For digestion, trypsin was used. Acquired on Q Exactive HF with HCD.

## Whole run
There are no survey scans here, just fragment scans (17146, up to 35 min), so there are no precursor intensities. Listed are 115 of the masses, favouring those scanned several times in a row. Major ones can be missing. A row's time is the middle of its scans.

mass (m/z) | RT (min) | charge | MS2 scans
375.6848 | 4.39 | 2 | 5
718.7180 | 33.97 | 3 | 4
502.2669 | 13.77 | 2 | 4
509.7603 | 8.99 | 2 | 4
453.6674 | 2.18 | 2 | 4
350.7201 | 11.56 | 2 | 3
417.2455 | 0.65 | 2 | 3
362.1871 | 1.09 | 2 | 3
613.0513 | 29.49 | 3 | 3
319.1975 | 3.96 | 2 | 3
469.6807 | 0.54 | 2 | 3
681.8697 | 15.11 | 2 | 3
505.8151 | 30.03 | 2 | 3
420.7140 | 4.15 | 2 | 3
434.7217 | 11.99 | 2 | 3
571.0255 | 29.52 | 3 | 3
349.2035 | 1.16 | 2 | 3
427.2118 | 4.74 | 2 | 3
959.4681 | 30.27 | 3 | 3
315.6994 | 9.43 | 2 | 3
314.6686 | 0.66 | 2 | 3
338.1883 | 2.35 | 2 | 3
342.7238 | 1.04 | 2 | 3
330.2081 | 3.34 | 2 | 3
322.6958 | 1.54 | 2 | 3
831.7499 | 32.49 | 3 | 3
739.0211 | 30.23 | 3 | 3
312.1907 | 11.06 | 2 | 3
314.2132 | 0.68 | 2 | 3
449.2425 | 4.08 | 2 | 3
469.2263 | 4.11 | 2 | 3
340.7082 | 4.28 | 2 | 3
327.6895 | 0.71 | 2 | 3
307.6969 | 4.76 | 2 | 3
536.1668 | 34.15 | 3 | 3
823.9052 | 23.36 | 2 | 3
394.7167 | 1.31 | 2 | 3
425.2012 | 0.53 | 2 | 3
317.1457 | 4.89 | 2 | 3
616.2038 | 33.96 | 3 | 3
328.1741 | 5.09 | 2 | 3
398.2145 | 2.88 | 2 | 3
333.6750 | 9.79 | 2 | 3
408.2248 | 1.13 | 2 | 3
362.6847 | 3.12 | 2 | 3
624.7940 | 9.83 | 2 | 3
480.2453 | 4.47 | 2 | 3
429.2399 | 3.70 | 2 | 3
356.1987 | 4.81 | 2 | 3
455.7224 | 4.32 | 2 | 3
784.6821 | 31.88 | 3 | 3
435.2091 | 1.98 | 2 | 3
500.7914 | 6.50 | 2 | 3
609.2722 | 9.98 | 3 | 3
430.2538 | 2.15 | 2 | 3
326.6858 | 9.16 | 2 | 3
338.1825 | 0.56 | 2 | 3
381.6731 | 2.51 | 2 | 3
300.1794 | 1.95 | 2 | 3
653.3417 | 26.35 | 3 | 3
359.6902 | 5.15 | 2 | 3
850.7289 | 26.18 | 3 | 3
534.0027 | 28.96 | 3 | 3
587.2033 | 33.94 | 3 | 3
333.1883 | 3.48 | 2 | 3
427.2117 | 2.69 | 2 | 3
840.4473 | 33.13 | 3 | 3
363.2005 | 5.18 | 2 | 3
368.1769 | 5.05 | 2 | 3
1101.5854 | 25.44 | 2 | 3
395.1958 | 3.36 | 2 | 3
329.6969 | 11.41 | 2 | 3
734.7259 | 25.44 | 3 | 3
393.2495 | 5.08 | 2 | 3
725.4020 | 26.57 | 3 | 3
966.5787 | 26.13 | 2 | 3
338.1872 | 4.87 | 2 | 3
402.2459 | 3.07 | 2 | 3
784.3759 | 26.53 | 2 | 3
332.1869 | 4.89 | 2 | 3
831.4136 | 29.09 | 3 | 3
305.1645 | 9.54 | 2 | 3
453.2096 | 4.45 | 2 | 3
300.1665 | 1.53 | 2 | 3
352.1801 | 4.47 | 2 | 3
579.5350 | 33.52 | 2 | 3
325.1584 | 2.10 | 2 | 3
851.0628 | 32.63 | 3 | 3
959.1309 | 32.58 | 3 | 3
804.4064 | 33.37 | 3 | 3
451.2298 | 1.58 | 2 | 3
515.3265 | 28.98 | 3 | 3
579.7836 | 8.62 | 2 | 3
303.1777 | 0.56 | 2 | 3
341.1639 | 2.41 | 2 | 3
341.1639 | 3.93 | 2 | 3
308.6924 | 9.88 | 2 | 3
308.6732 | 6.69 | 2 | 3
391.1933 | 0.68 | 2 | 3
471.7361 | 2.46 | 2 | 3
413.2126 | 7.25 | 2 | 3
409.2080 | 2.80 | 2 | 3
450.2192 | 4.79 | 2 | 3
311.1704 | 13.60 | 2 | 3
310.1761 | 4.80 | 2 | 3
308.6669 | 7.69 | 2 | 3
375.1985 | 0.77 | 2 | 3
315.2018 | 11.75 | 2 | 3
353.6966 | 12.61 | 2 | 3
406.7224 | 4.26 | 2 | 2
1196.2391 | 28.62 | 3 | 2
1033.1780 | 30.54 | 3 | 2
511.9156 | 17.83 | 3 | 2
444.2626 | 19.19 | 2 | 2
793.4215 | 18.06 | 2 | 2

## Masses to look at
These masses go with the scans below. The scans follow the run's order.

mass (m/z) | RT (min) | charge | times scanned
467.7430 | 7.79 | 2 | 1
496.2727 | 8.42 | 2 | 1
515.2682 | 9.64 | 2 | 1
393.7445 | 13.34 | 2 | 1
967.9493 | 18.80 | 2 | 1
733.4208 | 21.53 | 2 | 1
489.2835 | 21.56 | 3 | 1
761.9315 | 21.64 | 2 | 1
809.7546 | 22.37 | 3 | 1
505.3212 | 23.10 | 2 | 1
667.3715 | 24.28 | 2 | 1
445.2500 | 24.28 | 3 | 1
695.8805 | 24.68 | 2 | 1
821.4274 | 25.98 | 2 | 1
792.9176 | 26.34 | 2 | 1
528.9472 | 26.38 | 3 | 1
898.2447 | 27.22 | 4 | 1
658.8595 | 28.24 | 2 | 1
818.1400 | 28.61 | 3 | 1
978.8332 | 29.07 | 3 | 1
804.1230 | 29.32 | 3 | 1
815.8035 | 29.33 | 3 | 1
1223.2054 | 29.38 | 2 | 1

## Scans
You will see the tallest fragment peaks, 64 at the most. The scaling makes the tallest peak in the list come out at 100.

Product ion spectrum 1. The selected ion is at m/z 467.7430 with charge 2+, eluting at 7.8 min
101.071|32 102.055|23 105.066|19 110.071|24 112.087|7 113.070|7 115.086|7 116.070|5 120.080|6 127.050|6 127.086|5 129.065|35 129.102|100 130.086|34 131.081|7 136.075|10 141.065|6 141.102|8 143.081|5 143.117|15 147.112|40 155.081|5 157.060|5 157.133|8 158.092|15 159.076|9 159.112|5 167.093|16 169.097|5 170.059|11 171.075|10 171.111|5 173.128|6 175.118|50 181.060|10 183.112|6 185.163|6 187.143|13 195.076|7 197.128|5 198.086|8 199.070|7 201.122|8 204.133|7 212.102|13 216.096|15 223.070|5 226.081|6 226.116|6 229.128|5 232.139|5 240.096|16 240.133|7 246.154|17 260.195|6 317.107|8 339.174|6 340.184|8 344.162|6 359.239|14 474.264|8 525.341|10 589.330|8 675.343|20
Putative peptide: no confident match

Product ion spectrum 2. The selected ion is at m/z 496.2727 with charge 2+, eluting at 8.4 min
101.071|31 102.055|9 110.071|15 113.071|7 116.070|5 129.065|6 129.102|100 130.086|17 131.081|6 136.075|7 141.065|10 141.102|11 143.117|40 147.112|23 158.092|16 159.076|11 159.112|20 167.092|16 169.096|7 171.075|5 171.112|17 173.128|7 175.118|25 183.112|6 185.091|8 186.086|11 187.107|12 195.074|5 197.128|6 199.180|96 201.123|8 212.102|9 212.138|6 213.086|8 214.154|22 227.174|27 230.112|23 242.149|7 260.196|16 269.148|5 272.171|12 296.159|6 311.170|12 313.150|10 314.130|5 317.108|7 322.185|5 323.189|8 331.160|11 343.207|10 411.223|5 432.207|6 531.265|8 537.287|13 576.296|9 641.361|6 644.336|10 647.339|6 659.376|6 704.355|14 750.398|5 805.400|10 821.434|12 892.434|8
Putative peptide: AVANVH[Carbamidomethyl]APR
Posterior probability: 90%
Peak labels: 110.071 is imm(H) | 143.117 is a2 | 158.092 is y1-NH3 | 171.112 is b2 | 175.118 is y1 | 214.154 is a3 | 242.149 is b3 | 269.148 is y4^2+ | 272.171 is y2 | 343.207 is y3 | 411.223 is y7^2+ | 537.287 is y4 | 750.398 is y6 | 821.434 is y7

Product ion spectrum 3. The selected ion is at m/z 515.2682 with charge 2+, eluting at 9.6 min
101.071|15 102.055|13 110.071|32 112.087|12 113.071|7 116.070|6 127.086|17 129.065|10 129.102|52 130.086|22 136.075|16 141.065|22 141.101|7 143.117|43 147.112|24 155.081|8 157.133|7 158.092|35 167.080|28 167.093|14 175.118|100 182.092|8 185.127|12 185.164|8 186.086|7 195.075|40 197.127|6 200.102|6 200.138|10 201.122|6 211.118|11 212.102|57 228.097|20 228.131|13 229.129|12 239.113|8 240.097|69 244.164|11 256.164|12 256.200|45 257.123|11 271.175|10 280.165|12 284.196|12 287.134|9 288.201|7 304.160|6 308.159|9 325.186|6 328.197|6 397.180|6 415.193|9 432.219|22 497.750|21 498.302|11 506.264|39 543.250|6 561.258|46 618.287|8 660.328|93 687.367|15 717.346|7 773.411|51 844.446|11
Putative peptide: unknown

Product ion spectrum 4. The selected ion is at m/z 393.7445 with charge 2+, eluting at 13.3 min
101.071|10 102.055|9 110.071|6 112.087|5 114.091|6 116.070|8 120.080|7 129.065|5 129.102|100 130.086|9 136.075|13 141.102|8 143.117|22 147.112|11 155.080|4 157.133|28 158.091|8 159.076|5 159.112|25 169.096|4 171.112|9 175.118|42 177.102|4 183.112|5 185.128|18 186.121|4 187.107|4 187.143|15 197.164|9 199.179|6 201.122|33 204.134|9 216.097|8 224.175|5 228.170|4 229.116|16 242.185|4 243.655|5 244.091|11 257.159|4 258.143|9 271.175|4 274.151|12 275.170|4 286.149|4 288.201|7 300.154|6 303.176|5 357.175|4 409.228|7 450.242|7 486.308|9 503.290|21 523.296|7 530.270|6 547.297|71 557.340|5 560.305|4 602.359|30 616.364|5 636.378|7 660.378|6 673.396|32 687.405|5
Putative peptide: IAVTNLR
Posterior probability: 80%
Competing matches: another sequence or form (20%)
Peak labels: 112.087 is imm(R-NH3) | 157.133 is a2 | 158.091 is y1-NH3 | 175.118 is y1 | 185.128 is b2 | 271.175 is y2-NH3 | 288.201 is y2 | 503.290 is y4 | 602.359 is y5 | 673.396 is y6

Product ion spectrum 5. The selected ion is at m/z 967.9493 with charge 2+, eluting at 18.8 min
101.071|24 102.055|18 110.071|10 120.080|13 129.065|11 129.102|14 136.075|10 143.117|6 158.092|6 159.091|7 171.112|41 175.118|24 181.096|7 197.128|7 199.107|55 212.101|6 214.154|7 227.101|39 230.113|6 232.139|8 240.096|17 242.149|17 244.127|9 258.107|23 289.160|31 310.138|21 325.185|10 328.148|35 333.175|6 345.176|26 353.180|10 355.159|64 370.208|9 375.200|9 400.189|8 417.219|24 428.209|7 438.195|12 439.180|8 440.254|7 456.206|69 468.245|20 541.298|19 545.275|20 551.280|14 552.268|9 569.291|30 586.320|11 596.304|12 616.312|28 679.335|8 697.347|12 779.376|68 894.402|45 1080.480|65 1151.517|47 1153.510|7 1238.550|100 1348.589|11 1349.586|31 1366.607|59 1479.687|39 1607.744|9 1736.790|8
Putative peptide: TPEQLQSAWDYAQQGGR
Posterior probability: 99%
Peak labels: 101.071 is imm(Q) | 102.055 is imm(E) | 136.075 is imm(Y) | 158.092 is y1-NH3 | 159.091 is imm(W) | 171.112 is a2 | 175.118 is y1 | 181.096 is b2-H2O | 199.107 is b2 | 214.154 is int. QL-CO | 227.101 is int. PE | 230.113 is int. EQ-CO | 232.139 is y2 | 240.096 is int. EQ-H2O | 242.149 is int. QL | 258.107 is int. EQ | 289.160 is y3 | 310.138 is b3-H2O | 328.148 is b3 | 355.159 is int. PEQ | 370.208 is int. QLQ | 400.189 is y4-NH3 | 417.219 is y4 | 428.209 is a4 | 438.195 is b4-H2O | 439.180 is b4-NH3 | 456.206 is b4 | 468.245 is int. PEQL | 541.298 is a5 | 545.275 is y5 | 551.280 is b5-H2O | 552.268 is b5-NH3 | 569.291 is b5 | 596.304 is int. PEQLQ | 616.312 is y6 | 679.335 is b6-H2O | 697.347 is b6 | 779.376 is y7 | 894.402 is y8 | 1080.480 is y9 | 1151.517 is y10 | 1238.550 is y11 | 1348.589 is y12-H2O | 1349.586 is y12-NH3 | 1366.607 is y12 | 1479.687 is y13 | 1607.744 is y14 | 1736.790 is y15

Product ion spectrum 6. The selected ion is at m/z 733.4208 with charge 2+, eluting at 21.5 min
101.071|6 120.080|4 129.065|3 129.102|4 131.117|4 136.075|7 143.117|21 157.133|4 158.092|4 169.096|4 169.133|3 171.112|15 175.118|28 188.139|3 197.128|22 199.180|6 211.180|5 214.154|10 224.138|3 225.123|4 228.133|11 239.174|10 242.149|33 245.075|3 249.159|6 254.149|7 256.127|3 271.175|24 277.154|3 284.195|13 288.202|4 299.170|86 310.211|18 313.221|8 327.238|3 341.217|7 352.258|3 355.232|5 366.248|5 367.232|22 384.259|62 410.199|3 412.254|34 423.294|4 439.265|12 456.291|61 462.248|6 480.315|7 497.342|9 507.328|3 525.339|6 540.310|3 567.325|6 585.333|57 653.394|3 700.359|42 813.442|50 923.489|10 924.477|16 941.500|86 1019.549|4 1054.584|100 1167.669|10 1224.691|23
Putative peptide: AGIGIIQIDEPALR
Posterior probability: 99%
Peak labels: 101.071 is a2 | 129.065 is b2 | 143.117 is int. GI-CO | 158.092 is y1-NH3 | 169.096 is int. PA | 171.112 is int. GI | 175.118 is y1 | 214.154 is a3 | 224.138 is b3-H2O | 228.133 is int. GIG | 242.149 is b3 | 245.075 is int. DE | 271.175 is y2-NH3 | 284.195 is int. IGI | 288.202 is y2 | 299.170 is b4 | 341.217 is int. GIGI | 355.232 is int. IIQ | 384.259 is a5 | 412.254 is b5 | 439.265 is y4-NH3 | 456.291 is y4 | 462.248 is y8-H2O^2+ | 497.342 is a6 | 507.328 is b6-H2O | 525.339 is b6 | 567.325 is y5-H2O | 585.333 is y5 | 653.394 is b7 | 700.359 is y6 | 813.442 is y7 | 923.489 is y8-H2O | 924.477 is y8-NH3 | 941.500 is y8 | 1054.584 is y9 | 1167.669 is y10 | 1224.691 is y11

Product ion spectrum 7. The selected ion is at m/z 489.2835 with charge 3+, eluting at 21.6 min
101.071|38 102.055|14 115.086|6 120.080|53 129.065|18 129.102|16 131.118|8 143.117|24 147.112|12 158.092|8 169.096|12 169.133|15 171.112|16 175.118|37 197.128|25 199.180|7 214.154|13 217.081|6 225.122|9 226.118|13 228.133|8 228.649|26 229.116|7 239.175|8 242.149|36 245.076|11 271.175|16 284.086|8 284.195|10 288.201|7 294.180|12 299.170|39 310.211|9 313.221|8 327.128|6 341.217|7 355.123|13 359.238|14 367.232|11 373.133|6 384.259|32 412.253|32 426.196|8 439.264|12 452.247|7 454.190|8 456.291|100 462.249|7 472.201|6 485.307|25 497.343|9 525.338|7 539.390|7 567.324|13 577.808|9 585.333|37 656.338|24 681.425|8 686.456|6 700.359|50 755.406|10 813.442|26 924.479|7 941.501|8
Same neutral mass as scan 6, at another charge and at about the same time. Shared peaks include that scan's b6, y1, y2, y4, y5, y6, y7 and y8.
Putative peptide: AGIGIIQIDEPALR
Posterior probability: 99%
Peak labels: 101.071 is a2 | 102.055 is imm(E) | 129.065 is b2 | 143.117 is int. GI-CO | 158.092 is y1-NH3 | 169.096 is int. PA | 171.112 is int. GI | 175.118 is y1 | 214.154 is a3 | 217.081 is int. DE-CO | 228.133 is int. GIG | 228.649 is y4^2+ | 229.116 is int. ID | 242.149 is b3 | 245.076 is int. DE | 271.175 is y2-NH3 | 284.195 is int. IGI | 288.201 is y2 | 299.170 is b4 | 341.217 is int. GIGI | 359.238 is y3 | 384.259 is a5 | 412.253 is b5 | 439.264 is y4-NH3 | 456.291 is y4 | 462.249 is y8-H2O^2+ | 497.343 is a6 | 525.338 is b6 | 567.324 is y5-H2O | 585.333 is y5 | 700.359 is y6 | 813.442 is y7 | 924.479 is y8-NH3 | 941.501 is y8

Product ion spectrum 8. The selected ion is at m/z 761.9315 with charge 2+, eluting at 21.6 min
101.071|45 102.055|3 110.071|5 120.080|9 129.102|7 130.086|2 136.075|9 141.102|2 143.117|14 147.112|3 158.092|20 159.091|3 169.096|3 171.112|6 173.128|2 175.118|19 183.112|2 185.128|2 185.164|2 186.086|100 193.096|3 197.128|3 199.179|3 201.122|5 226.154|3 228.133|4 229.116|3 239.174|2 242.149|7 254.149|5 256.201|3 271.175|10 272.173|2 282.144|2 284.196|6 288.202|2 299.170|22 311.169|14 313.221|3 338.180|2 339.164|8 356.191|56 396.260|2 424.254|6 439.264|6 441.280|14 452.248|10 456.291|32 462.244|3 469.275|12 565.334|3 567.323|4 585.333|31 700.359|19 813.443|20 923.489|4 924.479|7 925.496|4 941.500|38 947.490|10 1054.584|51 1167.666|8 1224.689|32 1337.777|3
Compared with scan 7, this peptide measures about 57.02 Da heavier. The peaks in common include scan 7's y1, y2, y4, y5, y6, y7 and y8. Shifted by that mass: that scan's b2 to 186.086, b3 to 299.170, b4 to 356.191, b5 to 469.275.
Putative peptide: [Carbamidomethyl]-AGIGIIQIDEPALR
Posterior probability: 55%
Competing matches: another sequence or form (45%)
Peak labels: 101.071 is a1 | 102.055 is imm(E) | 141.102 is int. PA-CO | 143.117 is int. GI-CO | 158.092 is a2 | 169.096 is int. PA | 171.112 is int. GI | 175.118 is y1 | 185.128 is int. AL | 186.086 is b2 | 201.122 is int. ID-CO | 228.133 is int. GIG | 229.116 is int. ID | 242.149 is int. IQ | 271.175 is a3 | 284.196 is int. IGI | 288.202 is y2 | 299.170 is b3 | 338.180 is b4-H2O | 356.191 is b4 | 439.264 is y4-NH3 | 441.280 is a5 | 456.291 is y4 | 462.244 is y8-H2O^2+ | 469.275 is b5 | 567.323 is y5-H2O | 585.333 is y5 | 700.359 is y6 | 813.443 is y7 | 923.489 is y8-H2O | 924.479 is y8-NH3 | 941.500 is y8 | 1054.584 is y9 | 1167.666 is y10 | 1224.689 is y11 | 1337.777 is y12

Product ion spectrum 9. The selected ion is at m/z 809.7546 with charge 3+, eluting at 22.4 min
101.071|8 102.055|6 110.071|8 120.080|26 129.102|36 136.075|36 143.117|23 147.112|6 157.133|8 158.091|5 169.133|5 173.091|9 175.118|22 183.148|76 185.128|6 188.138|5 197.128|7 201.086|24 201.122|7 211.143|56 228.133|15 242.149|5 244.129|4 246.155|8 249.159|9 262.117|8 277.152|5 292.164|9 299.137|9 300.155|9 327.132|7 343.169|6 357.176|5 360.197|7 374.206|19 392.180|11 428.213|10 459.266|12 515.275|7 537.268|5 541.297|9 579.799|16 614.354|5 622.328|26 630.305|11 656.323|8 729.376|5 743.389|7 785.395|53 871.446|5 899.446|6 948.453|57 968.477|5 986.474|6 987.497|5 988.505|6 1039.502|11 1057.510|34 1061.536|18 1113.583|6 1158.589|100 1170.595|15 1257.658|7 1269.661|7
Putative peptide: AEVQLDKDSAIVPLYYYVNAR
Posterior probability: 99%
Peak labels: 101.071 is imm(Q) | 102.055 is imm(E) | 136.075 is imm(Y) | 157.133 is int. AI-CO | 158.091 is y1-NH3 | 169.133 is int. VP-CO | 173.091 is a2 | 175.118 is y1 | 183.148 is int. PL-CO | 185.128 is int. AI | 197.128 is int. VP | 201.086 is b2 | 211.143 is int. PL | 228.133 is int. VQ | 242.149 is int. QL | 244.129 is int. DK | 246.155 is y2 | 249.159 is int. LY-CO | 277.152 is int. LY | 299.137 is int. YY-CO | 300.155 is b3 | 327.132 is int. YY | 343.169 is y3-NH3 | 357.176 is int. EVQ | 360.197 is y3 | 374.206 is int. PLY | 428.213 is b4 | 459.266 is y4 | 537.268 is int. PLYY | 541.297 is b5 | 579.799 is y9^2+ | 622.328 is y5 | 656.323 is b6 | 785.395 is y6 | 871.446 is a8 | 899.446 is b8 | 948.453 is y7 | 986.474 is b9 | 1039.502 is b10-H2O | 1057.510 is b10 | 1061.536 is y8 | 1158.589 is y9 | 1170.595 is b11 | 1257.658 is y10 | 1269.661 is b12

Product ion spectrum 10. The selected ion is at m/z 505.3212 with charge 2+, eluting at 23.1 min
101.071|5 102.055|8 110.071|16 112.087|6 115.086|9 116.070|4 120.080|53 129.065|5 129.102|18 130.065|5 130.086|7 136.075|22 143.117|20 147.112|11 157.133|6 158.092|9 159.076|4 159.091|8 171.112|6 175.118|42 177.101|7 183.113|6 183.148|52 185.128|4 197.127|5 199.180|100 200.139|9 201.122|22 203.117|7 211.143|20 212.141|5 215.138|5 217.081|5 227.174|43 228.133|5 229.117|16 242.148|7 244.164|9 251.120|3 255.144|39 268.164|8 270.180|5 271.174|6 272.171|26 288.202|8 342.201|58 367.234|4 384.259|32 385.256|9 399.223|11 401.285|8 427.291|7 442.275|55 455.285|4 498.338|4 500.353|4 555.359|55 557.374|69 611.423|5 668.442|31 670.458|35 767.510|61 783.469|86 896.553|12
Putative peptide: LLDILGIPR
Posterior probability: 99%
Peak labels: 112.087 is imm(R-NH3) | 143.117 is int. LG-CO | 158.092 is y1-NH3 | 171.112 is int. LG | 175.118 is y1 | 183.148 is int. IP-CO | 199.180 is a2 | 201.122 is int. LD-CO | 211.143 is int. IP | 227.174 is b2 | 229.117 is int. LD | 255.144 is y2-NH3 | 268.164 is int. GIP | 272.171 is y2 | 342.201 is b3 | 385.256 is y3 | 399.223 is int. DILG | 427.291 is a4 | 442.275 is y4 | 455.285 is b4 | 555.359 is y5 | 668.442 is y6 | 783.469 is y7 | 896.553 is y8

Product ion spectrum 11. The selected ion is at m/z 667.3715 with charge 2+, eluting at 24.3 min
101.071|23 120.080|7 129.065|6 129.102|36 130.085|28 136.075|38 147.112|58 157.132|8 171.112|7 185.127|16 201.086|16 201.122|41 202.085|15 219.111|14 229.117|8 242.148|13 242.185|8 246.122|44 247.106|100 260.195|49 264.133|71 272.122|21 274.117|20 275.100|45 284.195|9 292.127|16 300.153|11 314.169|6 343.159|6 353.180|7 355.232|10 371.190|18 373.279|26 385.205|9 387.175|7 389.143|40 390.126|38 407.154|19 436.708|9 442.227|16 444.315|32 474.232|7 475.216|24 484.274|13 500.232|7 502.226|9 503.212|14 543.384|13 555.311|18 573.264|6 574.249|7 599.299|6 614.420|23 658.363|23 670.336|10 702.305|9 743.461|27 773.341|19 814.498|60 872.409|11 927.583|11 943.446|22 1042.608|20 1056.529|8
Putative peptide: QYDIAEAVALLK
Posterior probability: 99%
Peak labels: 101.071 is a1 | 129.102 is y1-H2O | 130.085 is y1-NH3 | 136.075 is imm(Y) | 147.112 is y1 | 157.132 is int. IA-CO | 171.112 is int. AV | 185.127 is int. IA | 201.086 is int. AE | 201.122 is int. DI-CO | 229.117 is int. DI | 242.148 is int. AVA | 242.185 is y2-H2O | 260.195 is y2 | 264.133 is a2 | 272.122 is int. AEA | 274.117 is b2-H2O | 275.100 is b2-NH3 | 284.195 is int. VAL | 292.127 is b2 | 300.153 is int. DIA | 314.169 is int. IAE | 355.232 is int. AVAL | 371.190 is int. AEAV | 373.279 is y3 | 385.205 is int. IAEA | 389.143 is b3-H2O | 390.126 is b3-NH3 | 407.154 is b3 | 444.315 is y4 | 502.226 is b4-H2O | 503.212 is b4-NH3 | 543.384 is y5 | 573.264 is b5-H2O | 574.249 is b5-NH3 | 614.420 is y6 | 658.363 is precursor-H2O^2+ | 702.305 is b6-H2O | 743.461 is y7 | 773.341 is b7-H2O | 814.498 is y8 | 872.409 is b8-H2O | 927.583 is y9 | 943.446 is b9-H2O | 1042.608 is y10 | 1056.529 is b10-H2O

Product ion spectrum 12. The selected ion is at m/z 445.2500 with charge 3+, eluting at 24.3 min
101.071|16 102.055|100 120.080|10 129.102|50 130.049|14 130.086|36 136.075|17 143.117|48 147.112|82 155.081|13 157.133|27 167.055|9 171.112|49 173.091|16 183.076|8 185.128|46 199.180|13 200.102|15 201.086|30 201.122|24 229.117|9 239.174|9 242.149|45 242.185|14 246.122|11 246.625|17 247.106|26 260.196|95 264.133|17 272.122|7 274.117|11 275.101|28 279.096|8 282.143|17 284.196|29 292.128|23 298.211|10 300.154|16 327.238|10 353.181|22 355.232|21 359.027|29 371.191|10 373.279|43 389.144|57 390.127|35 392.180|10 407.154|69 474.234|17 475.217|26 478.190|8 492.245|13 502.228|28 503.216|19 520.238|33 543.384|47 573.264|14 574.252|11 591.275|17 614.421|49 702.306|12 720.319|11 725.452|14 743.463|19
Same neutral mass as scan 11, in a different charge state and at about the same time. Shared peaks include that scan's b2, b3, y1, y2, y3, y5, y6 and y7.
Putative peptide: QYDIAEAVALLK
Posterior probability: 99%
Peak labels: 101.071 is a1 | 102.055 is imm(E) | 129.102 is y1-H2O | 130.086 is y1-NH3 | 136.075 is imm(Y) | 143.117 is int. AV-CO | 147.112 is y1 | 157.133 is int. IA-CO | 171.112 is int. AV | 173.091 is int. AE-CO | 183.076 is int. AE-H2O | 185.128 is int. IA | 201.086 is int. AE | 201.122 is int. DI-CO | 229.117 is int. DI | 242.149 is int. AVA | 242.185 is y2-H2O | 260.196 is y2 | 264.133 is a2 | 272.122 is int. AEA | 274.117 is b2-H2O | 275.101 is b2-NH3 | 279.096 is int. YD | 284.196 is int. VAL | 292.128 is b2 | 298.211 is int. ALL | 300.154 is int. DIA | 355.232 is int. AVAL | 371.191 is int. AEAV | 373.279 is y3 | 389.144 is b3-H2O | 390.127 is b3-NH3 | 392.180 is int. YDI | 407.154 is b3 | 492.245 is a4 | 502.228 is b4-H2O | 503.216 is b4-NH3 | 520.238 is b4 | 543.384 is y5 | 573.264 is b5-H2O | 574.252 is b5-NH3 | 591.275 is b5 | 614.421 is y6 | 702.306 is b6-H2O | 720.319 is b6 | 725.452 is y7-H2O | 743.463 is y7

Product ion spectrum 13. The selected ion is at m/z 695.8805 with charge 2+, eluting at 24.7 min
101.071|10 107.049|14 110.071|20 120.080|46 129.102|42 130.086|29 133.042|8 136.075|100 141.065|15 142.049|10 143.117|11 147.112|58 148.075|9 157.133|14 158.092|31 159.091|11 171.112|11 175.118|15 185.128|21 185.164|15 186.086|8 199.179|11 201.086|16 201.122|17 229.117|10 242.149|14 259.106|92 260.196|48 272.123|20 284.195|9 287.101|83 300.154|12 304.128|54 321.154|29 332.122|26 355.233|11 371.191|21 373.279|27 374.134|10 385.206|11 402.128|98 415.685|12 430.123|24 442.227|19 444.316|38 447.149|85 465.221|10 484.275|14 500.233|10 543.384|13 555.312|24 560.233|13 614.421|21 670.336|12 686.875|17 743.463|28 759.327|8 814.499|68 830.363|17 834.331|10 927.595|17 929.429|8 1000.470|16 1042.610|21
Compared with scan 11, this peptide measures about 57.02 Da heavier. Shared peaks include that scan's y2, y3, y4, y5, y6, y7, y8 and y10.
Putative peptide: [Carbamidomethyl]-QYDIAEAVALLK
Posterior probability: 55%
Competing matches: another sequence or form (45%)
Peak labels: 101.071 is imm(Q) | 129.102 is y1-H2O | 130.086 is y1-NH3 | 136.075 is imm(Y) | 143.117 is int. AV-CO | 147.112 is y1 | 157.133 is int. IA-CO | 158.092 is a1 | 171.112 is int. AV | 185.128 is int. IA | 186.086 is b1 | 201.086 is int. AE | 201.122 is int. DI-CO | 229.117 is int. DI | 242.149 is int. AVA | 260.196 is y2 | 272.123 is int. AEA | 284.195 is int. VAL | 300.154 is int. DIA | 321.154 is a2 | 332.122 is b2-NH3 | 355.233 is int. AVAL | 371.191 is int. AEAV | 373.279 is y3 | 385.206 is int. IAEA | 444.316 is y4 | 447.149 is b3-NH3 | 543.384 is y5 | 560.233 is b4-NH3 | 614.421 is y6 | 686.875 is precursor-H2O^2+ | 743.463 is y7 | 759.327 is b6-H2O | 814.499 is y8 | 830.363 is b7-H2O | 929.429 is b8-H2O | 1000.470 is b9-H2O | 1042.610 is y10

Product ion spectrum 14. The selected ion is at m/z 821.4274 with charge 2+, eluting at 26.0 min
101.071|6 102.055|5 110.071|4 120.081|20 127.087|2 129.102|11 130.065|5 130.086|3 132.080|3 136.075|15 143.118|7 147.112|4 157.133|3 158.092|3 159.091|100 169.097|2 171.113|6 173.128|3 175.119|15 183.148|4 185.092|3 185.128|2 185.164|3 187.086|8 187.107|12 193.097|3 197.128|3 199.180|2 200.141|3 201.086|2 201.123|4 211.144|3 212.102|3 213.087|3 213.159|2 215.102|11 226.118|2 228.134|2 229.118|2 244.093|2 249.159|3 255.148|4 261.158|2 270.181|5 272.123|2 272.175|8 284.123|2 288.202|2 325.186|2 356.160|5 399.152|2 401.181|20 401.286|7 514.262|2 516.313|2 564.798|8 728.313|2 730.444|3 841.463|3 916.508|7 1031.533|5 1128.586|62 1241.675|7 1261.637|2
Putative peptide: DVWLPDE[Carbamidomethyl]TLDLIR
Posterior probability: 70%
Competing matches: another sequence or form (30%)
Peak labels: 158.092 is y1-NH3 | 159.091 is imm(W) | 175.119 is y1 | 183.148 is int. LP-CO | 185.092 is int. PD-CO | 187.107 is a2 | 201.123 is int. LD-CO | 211.144 is int. LP | 213.087 is int. PD | 215.102 is b2 | 229.118 is int. LD | 288.202 is y2 | 399.152 is int. PDE[Carbamidomethyl] | 401.181 is b3 | 401.286 is y3 | 514.262 is b4 | 516.313 is y4 | 564.798 is y9^2+ | 728.313 is int. PDE[Carbamidomethyl]TLD | 730.444 is y6 | 916.508 is y7 | 1031.533 is y8 | 1128.586 is y9 | 1241.675 is y10

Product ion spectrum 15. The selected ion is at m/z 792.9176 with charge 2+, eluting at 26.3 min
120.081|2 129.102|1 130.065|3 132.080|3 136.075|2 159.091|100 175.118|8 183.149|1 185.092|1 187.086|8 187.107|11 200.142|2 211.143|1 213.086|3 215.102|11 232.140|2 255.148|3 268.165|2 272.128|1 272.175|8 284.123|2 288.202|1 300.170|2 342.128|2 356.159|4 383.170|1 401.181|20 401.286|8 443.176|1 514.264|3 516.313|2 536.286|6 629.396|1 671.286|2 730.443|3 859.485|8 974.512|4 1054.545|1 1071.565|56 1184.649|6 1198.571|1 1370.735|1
Putative peptide: DVWLPDETLDLIR
Posterior probability: 99%
Peak labels: 159.091 is imm(W) | 175.118 is y1 | 183.149 is int. LP-CO | 185.092 is int. PD-CO | 187.107 is a2 | 211.143 is int. LP | 213.086 is int. PD | 215.102 is b2 | 272.175 is int. WL-CO | 288.202 is y2 | 300.170 is int. WL | 342.128 is int. PDE | 383.170 is b3-H2O | 401.181 is b3 | 401.286 is y3 | 443.176 is int. PDET | 514.264 is b4 | 516.313 is y4 | 536.286 is y9^2+ | 629.396 is y5 | 671.286 is int. PDETLD | 730.443 is y6 | 859.485 is y7 | 974.512 is y8 | 1054.545 is y9-NH3 | 1071.565 is y9 | 1184.649 is y10 | 1370.735 is y11

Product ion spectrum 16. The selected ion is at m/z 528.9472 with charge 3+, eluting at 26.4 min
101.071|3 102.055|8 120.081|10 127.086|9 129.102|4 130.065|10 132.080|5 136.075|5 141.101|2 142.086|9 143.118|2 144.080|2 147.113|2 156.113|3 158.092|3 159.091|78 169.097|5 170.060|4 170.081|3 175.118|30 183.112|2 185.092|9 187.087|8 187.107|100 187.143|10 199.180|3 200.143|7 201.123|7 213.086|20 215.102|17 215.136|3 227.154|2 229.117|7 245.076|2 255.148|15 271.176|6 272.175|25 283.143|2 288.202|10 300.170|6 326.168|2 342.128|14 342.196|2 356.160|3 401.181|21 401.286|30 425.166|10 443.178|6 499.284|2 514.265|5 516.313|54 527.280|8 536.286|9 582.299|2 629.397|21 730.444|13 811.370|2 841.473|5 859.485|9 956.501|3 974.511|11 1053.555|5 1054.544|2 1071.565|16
The same neutral mass as scan 15, in a different charge state and at about the same time. The peaks in common include that scan's y3, y4, y5, y6, y7, y8, y9 and y9^2+.
Putative peptide: DVWLPDETLDLIR
Posterior probability: 99%
Peak labels: 102.055 is imm(E) | 158.092 is y1-NH3 | 159.091 is imm(W) | 175.118 is y1 | 185.092 is int. PD-CO | 187.107 is a2 | 187.143 is int. TL-CO | 201.123 is int. LD-CO | 213.086 is int. PD | 215.102 is b2 | 215.136 is int. TL | 229.117 is int. LD | 245.076 is int. DE | 271.176 is y2-NH3 | 272.175 is int. WL-CO | 288.202 is y2 | 300.170 is int. WL | 326.168 is int. LPD | 342.128 is int. PDE | 401.181 is b3 | 401.286 is y3 | 443.178 is int. PDET | 499.284 is y4-NH3 | 514.265 is b4 | 516.313 is y4 | 527.280 is y9-H2O^2+ | 536.286 is y9^2+ | 629.397 is y5 | 730.444 is y6 | 841.473 is y7-H2O | 859.485 is y7 | 956.501 is y8-H2O | 974.511 is y8 | 1053.555 is y9-H2O | 1054.544 is y9-NH3 | 1071.565 is y9

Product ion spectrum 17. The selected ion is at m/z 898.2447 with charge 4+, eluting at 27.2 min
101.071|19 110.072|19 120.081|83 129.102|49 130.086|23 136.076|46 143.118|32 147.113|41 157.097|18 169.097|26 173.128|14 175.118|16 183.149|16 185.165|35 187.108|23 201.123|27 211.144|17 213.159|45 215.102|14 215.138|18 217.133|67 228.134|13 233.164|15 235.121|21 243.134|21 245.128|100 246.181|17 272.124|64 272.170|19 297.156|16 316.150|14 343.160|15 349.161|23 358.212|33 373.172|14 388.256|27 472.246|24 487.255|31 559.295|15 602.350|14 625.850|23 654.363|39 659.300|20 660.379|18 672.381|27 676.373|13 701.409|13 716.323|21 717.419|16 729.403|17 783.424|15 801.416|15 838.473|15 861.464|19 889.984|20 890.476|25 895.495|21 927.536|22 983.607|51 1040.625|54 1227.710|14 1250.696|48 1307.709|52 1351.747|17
Putative peptide: unknown

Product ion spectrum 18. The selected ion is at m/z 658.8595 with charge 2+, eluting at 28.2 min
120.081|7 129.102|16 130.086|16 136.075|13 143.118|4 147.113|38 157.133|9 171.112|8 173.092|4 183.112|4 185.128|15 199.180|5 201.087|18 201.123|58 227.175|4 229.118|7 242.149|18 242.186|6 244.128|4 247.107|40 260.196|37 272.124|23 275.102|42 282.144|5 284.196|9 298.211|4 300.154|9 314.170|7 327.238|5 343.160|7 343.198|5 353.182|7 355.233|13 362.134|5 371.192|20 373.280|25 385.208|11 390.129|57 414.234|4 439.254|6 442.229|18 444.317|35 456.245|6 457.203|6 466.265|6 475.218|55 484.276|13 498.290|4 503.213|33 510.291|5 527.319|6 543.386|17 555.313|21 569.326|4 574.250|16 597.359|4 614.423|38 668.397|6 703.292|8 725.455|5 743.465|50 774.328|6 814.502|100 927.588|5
Against scan 12, the neutral mass is about 17.02 Da lighter. Recurring here: scan 12's y1, y2, y3, y5, y6 and y7. Moved by the same mass: that scan's b2 to 275.102, b3 to 390.129, b4 to 503.213, b5 to 574.250, b6 to 703.292.
Putative peptide: [Gln->pyro-Glu]-QYDIAEAVALLK
Posterior probability: 99%
Peak labels: 129.102 is y1-H2O | 130.086 is y1-NH3 | 136.075 is imm(Y) | 143.118 is int. AV-CO | 147.113 is y1 | 157.133 is int. IA-CO | 171.112 is int. AV | 173.092 is int. AE-CO | 185.128 is int. IA | 199.180 is int. LL-CO | 201.087 is int. AE | 201.123 is int. DI-CO | 227.175 is int. LL | 229.118 is int. DI | 242.149 is int. AVA | 242.186 is y2-H2O | 247.107 is a2 | 260.196 is y2 | 272.124 is int. AEA | 275.102 is b2 | 284.196 is int. VAL | 298.211 is int. ALL | 300.154 is int. DIA | 314.170 is int. IAE | 355.233 is int. AVAL | 362.134 is a3 | 371.192 is int. AEAV | 373.280 is y3 | 385.208 is int. IAEA | 390.129 is b3 | 444.317 is y4 | 475.218 is a4 | 503.213 is b4 | 543.386 is y5 | 574.250 is b5 | 614.423 is y6 | 703.292 is b6 | 725.455 is y7-H2O | 743.465 is y7 | 774.328 is b7 | 814.502 is y8 | 927.588 is y9

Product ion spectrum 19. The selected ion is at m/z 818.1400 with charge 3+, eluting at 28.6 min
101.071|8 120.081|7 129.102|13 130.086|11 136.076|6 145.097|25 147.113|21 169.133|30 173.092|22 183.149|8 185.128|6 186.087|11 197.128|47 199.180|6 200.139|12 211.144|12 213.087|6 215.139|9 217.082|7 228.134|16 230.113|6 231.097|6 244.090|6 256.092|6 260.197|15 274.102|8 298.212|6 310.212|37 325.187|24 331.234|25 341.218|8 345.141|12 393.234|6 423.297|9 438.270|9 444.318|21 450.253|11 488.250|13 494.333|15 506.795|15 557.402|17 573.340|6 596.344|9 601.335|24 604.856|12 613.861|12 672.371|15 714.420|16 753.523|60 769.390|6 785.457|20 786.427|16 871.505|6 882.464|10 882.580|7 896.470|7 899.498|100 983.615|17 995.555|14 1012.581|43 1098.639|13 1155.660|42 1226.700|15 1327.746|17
Putative peptide: IPVQYLANLLTAGDTEPVLLALK
Posterior probability: 99%
Peak labels: 101.071 is imm(Q) | 129.102 is y1-H2O | 130.086 is y1-NH3 | 136.076 is imm(Y) | 145.097 is int. TA-CO | 147.113 is y1 | 169.133 is int. PV-CO | 173.092 is int. TA | 183.149 is a2 | 185.128 is int. LA | 186.087 is int. AN | 197.128 is int. PV | 200.139 is int. VQ-CO | 211.144 is b2 | 213.087 is int. TE-H2O | 215.139 is int. LT | 217.082 is int. DT | 228.134 is int. VQ | 230.113 is int. TAG | 231.097 is int. TE | 244.090 is int. AGD | 256.092 is int. GDT-H2O | 260.197 is y2 | 274.102 is int. GDT | 298.212 is int. LLA | 310.212 is b3 | 325.187 is int. PVQ | 331.234 is y3 | 341.218 is int. NLL | 345.141 is int. TAGD | 423.297 is int. PVLL | 438.270 is b4 | 444.318 is y4 | 488.250 is int. PVQY | 494.333 is int. PVLLA | 557.402 is y5 | 573.340 is a5 | 601.335 is b5 | 672.371 is int. PVQYLA | 714.420 is b6 | 753.523 is y7 | 785.457 is b7 | 871.505 is a8 | 882.464 is b8-NH3 | 899.498 is b8 | 983.615 is y9 | 995.555 is b9-NH3 | 1012.581 is b9 | 1098.639 is y10 | 1155.660 is y11 | 1226.700 is precursor^2+ | 1327.746 is y13

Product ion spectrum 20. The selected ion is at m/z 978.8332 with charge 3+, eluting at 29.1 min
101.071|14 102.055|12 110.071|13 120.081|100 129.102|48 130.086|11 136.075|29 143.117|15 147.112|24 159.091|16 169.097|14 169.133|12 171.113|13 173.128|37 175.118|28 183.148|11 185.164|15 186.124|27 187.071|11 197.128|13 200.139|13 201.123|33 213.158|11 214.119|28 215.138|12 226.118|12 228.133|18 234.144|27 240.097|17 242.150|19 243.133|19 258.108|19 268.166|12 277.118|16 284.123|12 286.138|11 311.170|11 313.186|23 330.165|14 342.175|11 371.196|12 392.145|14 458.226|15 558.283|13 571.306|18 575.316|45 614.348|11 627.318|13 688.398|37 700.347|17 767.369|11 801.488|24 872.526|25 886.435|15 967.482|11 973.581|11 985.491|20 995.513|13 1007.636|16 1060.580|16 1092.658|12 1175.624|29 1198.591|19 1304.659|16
Putative peptide: SLEQIEWVNVVGEFEDSTALINNLSK
Posterior probability: 90%
Peak labels: 101.071 is imm(Q) | 102.055 is imm(E) | 120.081 is imm(F) | 129.102 is y1-H2O | 130.086 is y1-NH3 | 147.112 is y1 | 159.091 is imm(W) | 173.128 is a2 | 186.124 is int. VN-CO | 187.071 is int. GE | 200.139 is int. IN-CO | 201.123 is b2 | 214.119 is int. VN | 215.138 is int. LE-CO | 228.133 is int. IN | 234.144 is y2 | 240.097 is int. EQ-H2O | 242.150 is int. QI | 243.133 is int. LE | 258.108 is int. EQ | 277.118 is int. EF | 286.138 is int. VGE | 313.186 is int. VNV | 330.165 is b3 | 342.175 is int. INN | 392.145 is int. FED | 458.226 is b4 | 558.283 is y5-NH3 | 571.306 is b5 | 575.316 is y5 | 688.398 is y6 | 700.347 is b6 | 801.488 is y7 | 872.526 is y8 | 886.435 is b7 | 967.482 is b8-H2O | 973.581 is y9 | 985.491 is b8 | 1060.580 is y10 | 1175.624 is y11 | 1198.591 is b10 | 1304.659 is y12

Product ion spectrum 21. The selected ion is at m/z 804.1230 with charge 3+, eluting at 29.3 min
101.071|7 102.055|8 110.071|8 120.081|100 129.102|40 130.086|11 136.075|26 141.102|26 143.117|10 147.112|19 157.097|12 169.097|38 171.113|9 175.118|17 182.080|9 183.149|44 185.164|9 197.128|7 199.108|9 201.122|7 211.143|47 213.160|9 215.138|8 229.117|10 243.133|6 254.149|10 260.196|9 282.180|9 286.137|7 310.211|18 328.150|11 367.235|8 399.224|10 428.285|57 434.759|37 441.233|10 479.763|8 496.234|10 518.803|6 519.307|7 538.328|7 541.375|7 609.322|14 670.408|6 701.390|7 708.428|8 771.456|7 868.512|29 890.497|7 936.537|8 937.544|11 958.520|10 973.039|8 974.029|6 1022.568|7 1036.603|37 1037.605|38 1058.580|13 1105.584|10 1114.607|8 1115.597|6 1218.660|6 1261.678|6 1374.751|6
Putative peptide: GVPLVLDAVIDFLPAPTEIPAIK + a sodium ion in place of a proton (+21.982 Da) (site open)
Posterior probability: 90%
Peak labels: 102.055 is imm(E) | 120.081 is imm(F) | 129.102 is a2 | 130.086 is y1-NH3 | 141.102 is int. PA-CO | 143.117 is int. AV-CO | 147.112 is y1 | 157.097 is b2 | 169.097 is int. PA | 171.113 is int. AV | 183.149 is int. PL-CO | 185.164 is int. LV-CO | 197.128 is int. VP | 199.108 is int. PT | 201.122 is int. LD-CO | 211.143 is int. PL | 213.160 is int. LV | 215.138 is int. EI-CO | 229.117 is int. LD | 243.133 is int. EI | 254.149 is b3 | 260.196 is y2 | 282.180 is int. LPA | 286.137 is int. DAV | 310.211 is int. VPL | 328.150 is int. PTE | 367.235 is b4 | 399.224 is int. VLDA | 428.285 is y4 | 434.759 is y8^2+ | 441.233 is int. PTEI | 518.803 is y10^2+ | 519.307 is y10^2+ 13C | 541.375 is y5 | 609.322 is int. PAPTEI | 670.408 is y6 | 771.456 is y7 | 868.512 is y8 | 973.039 is y18^2+ | 1022.568 is y19^2+ | 1036.603 is y10 | 1037.605 is y10 13C | 1114.607 is b11 | 1261.678 is b12 | 1374.751 is b13

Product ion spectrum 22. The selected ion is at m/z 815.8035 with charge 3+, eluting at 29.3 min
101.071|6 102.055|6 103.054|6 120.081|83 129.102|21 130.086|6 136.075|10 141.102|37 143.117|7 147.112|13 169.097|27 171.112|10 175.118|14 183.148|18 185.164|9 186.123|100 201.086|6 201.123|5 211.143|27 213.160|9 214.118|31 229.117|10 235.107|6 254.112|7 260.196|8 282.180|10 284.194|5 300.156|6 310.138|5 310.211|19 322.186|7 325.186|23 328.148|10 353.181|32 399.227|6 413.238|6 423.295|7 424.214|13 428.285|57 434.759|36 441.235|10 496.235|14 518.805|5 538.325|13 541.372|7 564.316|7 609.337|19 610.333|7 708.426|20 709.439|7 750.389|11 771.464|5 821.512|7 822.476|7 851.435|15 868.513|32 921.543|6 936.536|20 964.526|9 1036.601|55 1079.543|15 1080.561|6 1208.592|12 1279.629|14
Putative peptide: [Carbamidomethyl]-GVPLVLDAVIDFLPAPTEIPAIK
Posterior probability: 30%
Competing matches: another sequence or form (70%)
Peak labels: 102.055 is imm(E) | 120.081 is imm(F) | 129.102 is y1-H2O | 130.086 is y1-NH3 | 141.102 is int. PA-CO | 143.117 is int. AV-CO | 147.112 is y1 | 169.097 is int. PA | 171.112 is int. AV | 183.148 is int. PL-CO | 185.164 is int. LV-CO | 186.123 is a2 | 201.123 is int. LD-CO | 211.143 is int. PL | 213.160 is int. LV | 214.118 is b2 | 229.117 is int. LD | 260.196 is y2 | 282.180 is int. LPA | 284.194 is int. AVI | 300.156 is int. LDA | 310.138 is int. PTE-H2O | 310.211 is int. VPL | 328.148 is int. PTE | 423.295 is int. PLVL | 428.285 is y4 | 434.759 is y8^2+ | 441.235 is int. PTEI | 518.805 is y10^2+ | 538.325 is int. PLVLD | 541.372 is y5 | 771.464 is y7 | 822.476 is b8 | 868.513 is y8 | 921.543 is b9 | 1036.601 is y10

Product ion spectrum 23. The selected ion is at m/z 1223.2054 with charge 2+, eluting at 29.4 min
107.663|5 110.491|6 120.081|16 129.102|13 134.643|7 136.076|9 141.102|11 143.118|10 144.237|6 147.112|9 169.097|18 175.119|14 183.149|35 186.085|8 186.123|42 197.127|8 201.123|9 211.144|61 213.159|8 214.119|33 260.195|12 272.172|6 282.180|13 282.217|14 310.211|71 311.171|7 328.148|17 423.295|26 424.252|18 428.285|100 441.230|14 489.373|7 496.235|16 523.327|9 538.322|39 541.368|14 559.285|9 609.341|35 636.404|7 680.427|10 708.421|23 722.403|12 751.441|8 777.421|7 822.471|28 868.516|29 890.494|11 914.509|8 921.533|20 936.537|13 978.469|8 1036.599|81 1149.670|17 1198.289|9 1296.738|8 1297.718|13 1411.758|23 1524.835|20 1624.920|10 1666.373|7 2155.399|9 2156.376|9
Relative to scan 21, this peptide measures about 35.05 Da heavier. Shared peaks include scan 21's y1, y2, y4, y5, y8 and y10. Shifted by that mass: scan 21's b11 to 1149.670, b12 to 1296.738.
Putative peptide: [Carbamidomethyl]-GVPLVLDAVIDFLPAPTEIPAIK
Posterior probability: 70%
Competing matches: another sequence or form (30%)
Peak labels: 120.081 is imm(F) | 129.102 is y1-H2O | 141.102 is int. PA-CO | 147.112 is y1 | 169.097 is int. PA | 183.149 is int. PL-CO | 186.123 is a2 | 197.127 is int. VP | 211.144 is int. PL | 213.159 is int. LV | 214.119 is b2 | 260.195 is y2 | 282.180 is int. LPA | 310.211 is int. VPL | 311.171 is b3 | 328.148 is int. PTE | 423.295 is int. PLVL | 424.252 is b4 | 428.285 is y4 | 441.230 is int. PTEI | 496.235 is int. PAPTE | 523.327 is b5 | 538.322 is int. PLVLD | 541.368 is y5 | 636.404 is b6 | 751.441 is b7 | 822.471 is b8 | 868.516 is y8 | 921.533 is b9 | 1036.599 is y10 | 1149.670 is b11 | 1296.738 is b12 | 1411.758 is y13

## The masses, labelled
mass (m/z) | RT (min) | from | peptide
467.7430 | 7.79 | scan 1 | not assigned
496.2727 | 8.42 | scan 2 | AVANVH[Carbamidomethyl]APR
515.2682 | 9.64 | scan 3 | not assigned
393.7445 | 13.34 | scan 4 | IAVTNLR (uncertain)
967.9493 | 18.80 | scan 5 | TPEQLQSAWDYAQQGGR
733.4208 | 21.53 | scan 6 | AGIGIIQIDEPALR
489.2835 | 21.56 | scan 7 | AGIGIIQIDEPALR
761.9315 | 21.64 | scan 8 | [Carbamidomethyl]-AGIGIIQIDEPALR (uncertain)
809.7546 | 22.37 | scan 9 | AEVQLDKDSAIVPLYYYVNAR
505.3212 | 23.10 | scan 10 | LLDILGIPR
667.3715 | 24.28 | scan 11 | QYDIAEAVALLK
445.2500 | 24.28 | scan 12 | QYDIAEAVALLK
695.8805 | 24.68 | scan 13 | [Carbamidomethyl]-QYDIAEAVALLK (uncertain)
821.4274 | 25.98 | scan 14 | DVWLPDE[Carbamidomethyl]TLDLIR (uncertain)
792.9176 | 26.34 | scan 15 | DVWLPDETLDLIR
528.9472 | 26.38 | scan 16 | DVWLPDETLDLIR
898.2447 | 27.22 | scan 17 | not assigned
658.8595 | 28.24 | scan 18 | [Gln->pyro-Glu]-QYDIAEAVALLK
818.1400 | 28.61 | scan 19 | IPVQYLANLLTAGDTEPVLLALK
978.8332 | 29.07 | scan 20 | SLEQIEWVNVVGEFEDSTALINNLSK
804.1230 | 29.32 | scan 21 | GVPLVLDAVIDFLPAPTEIPAIK + a sodium ion in place of a proton (+21.982 Da) (site open)
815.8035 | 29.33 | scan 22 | [Carbamidomethyl]-GVPLVLDAVIDFLPAPTEIPAIK (only a guess)
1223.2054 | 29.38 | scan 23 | [Carbamidomethyl]-GVPLVLDAVIDFLPAPTEIPAIK (uncertain)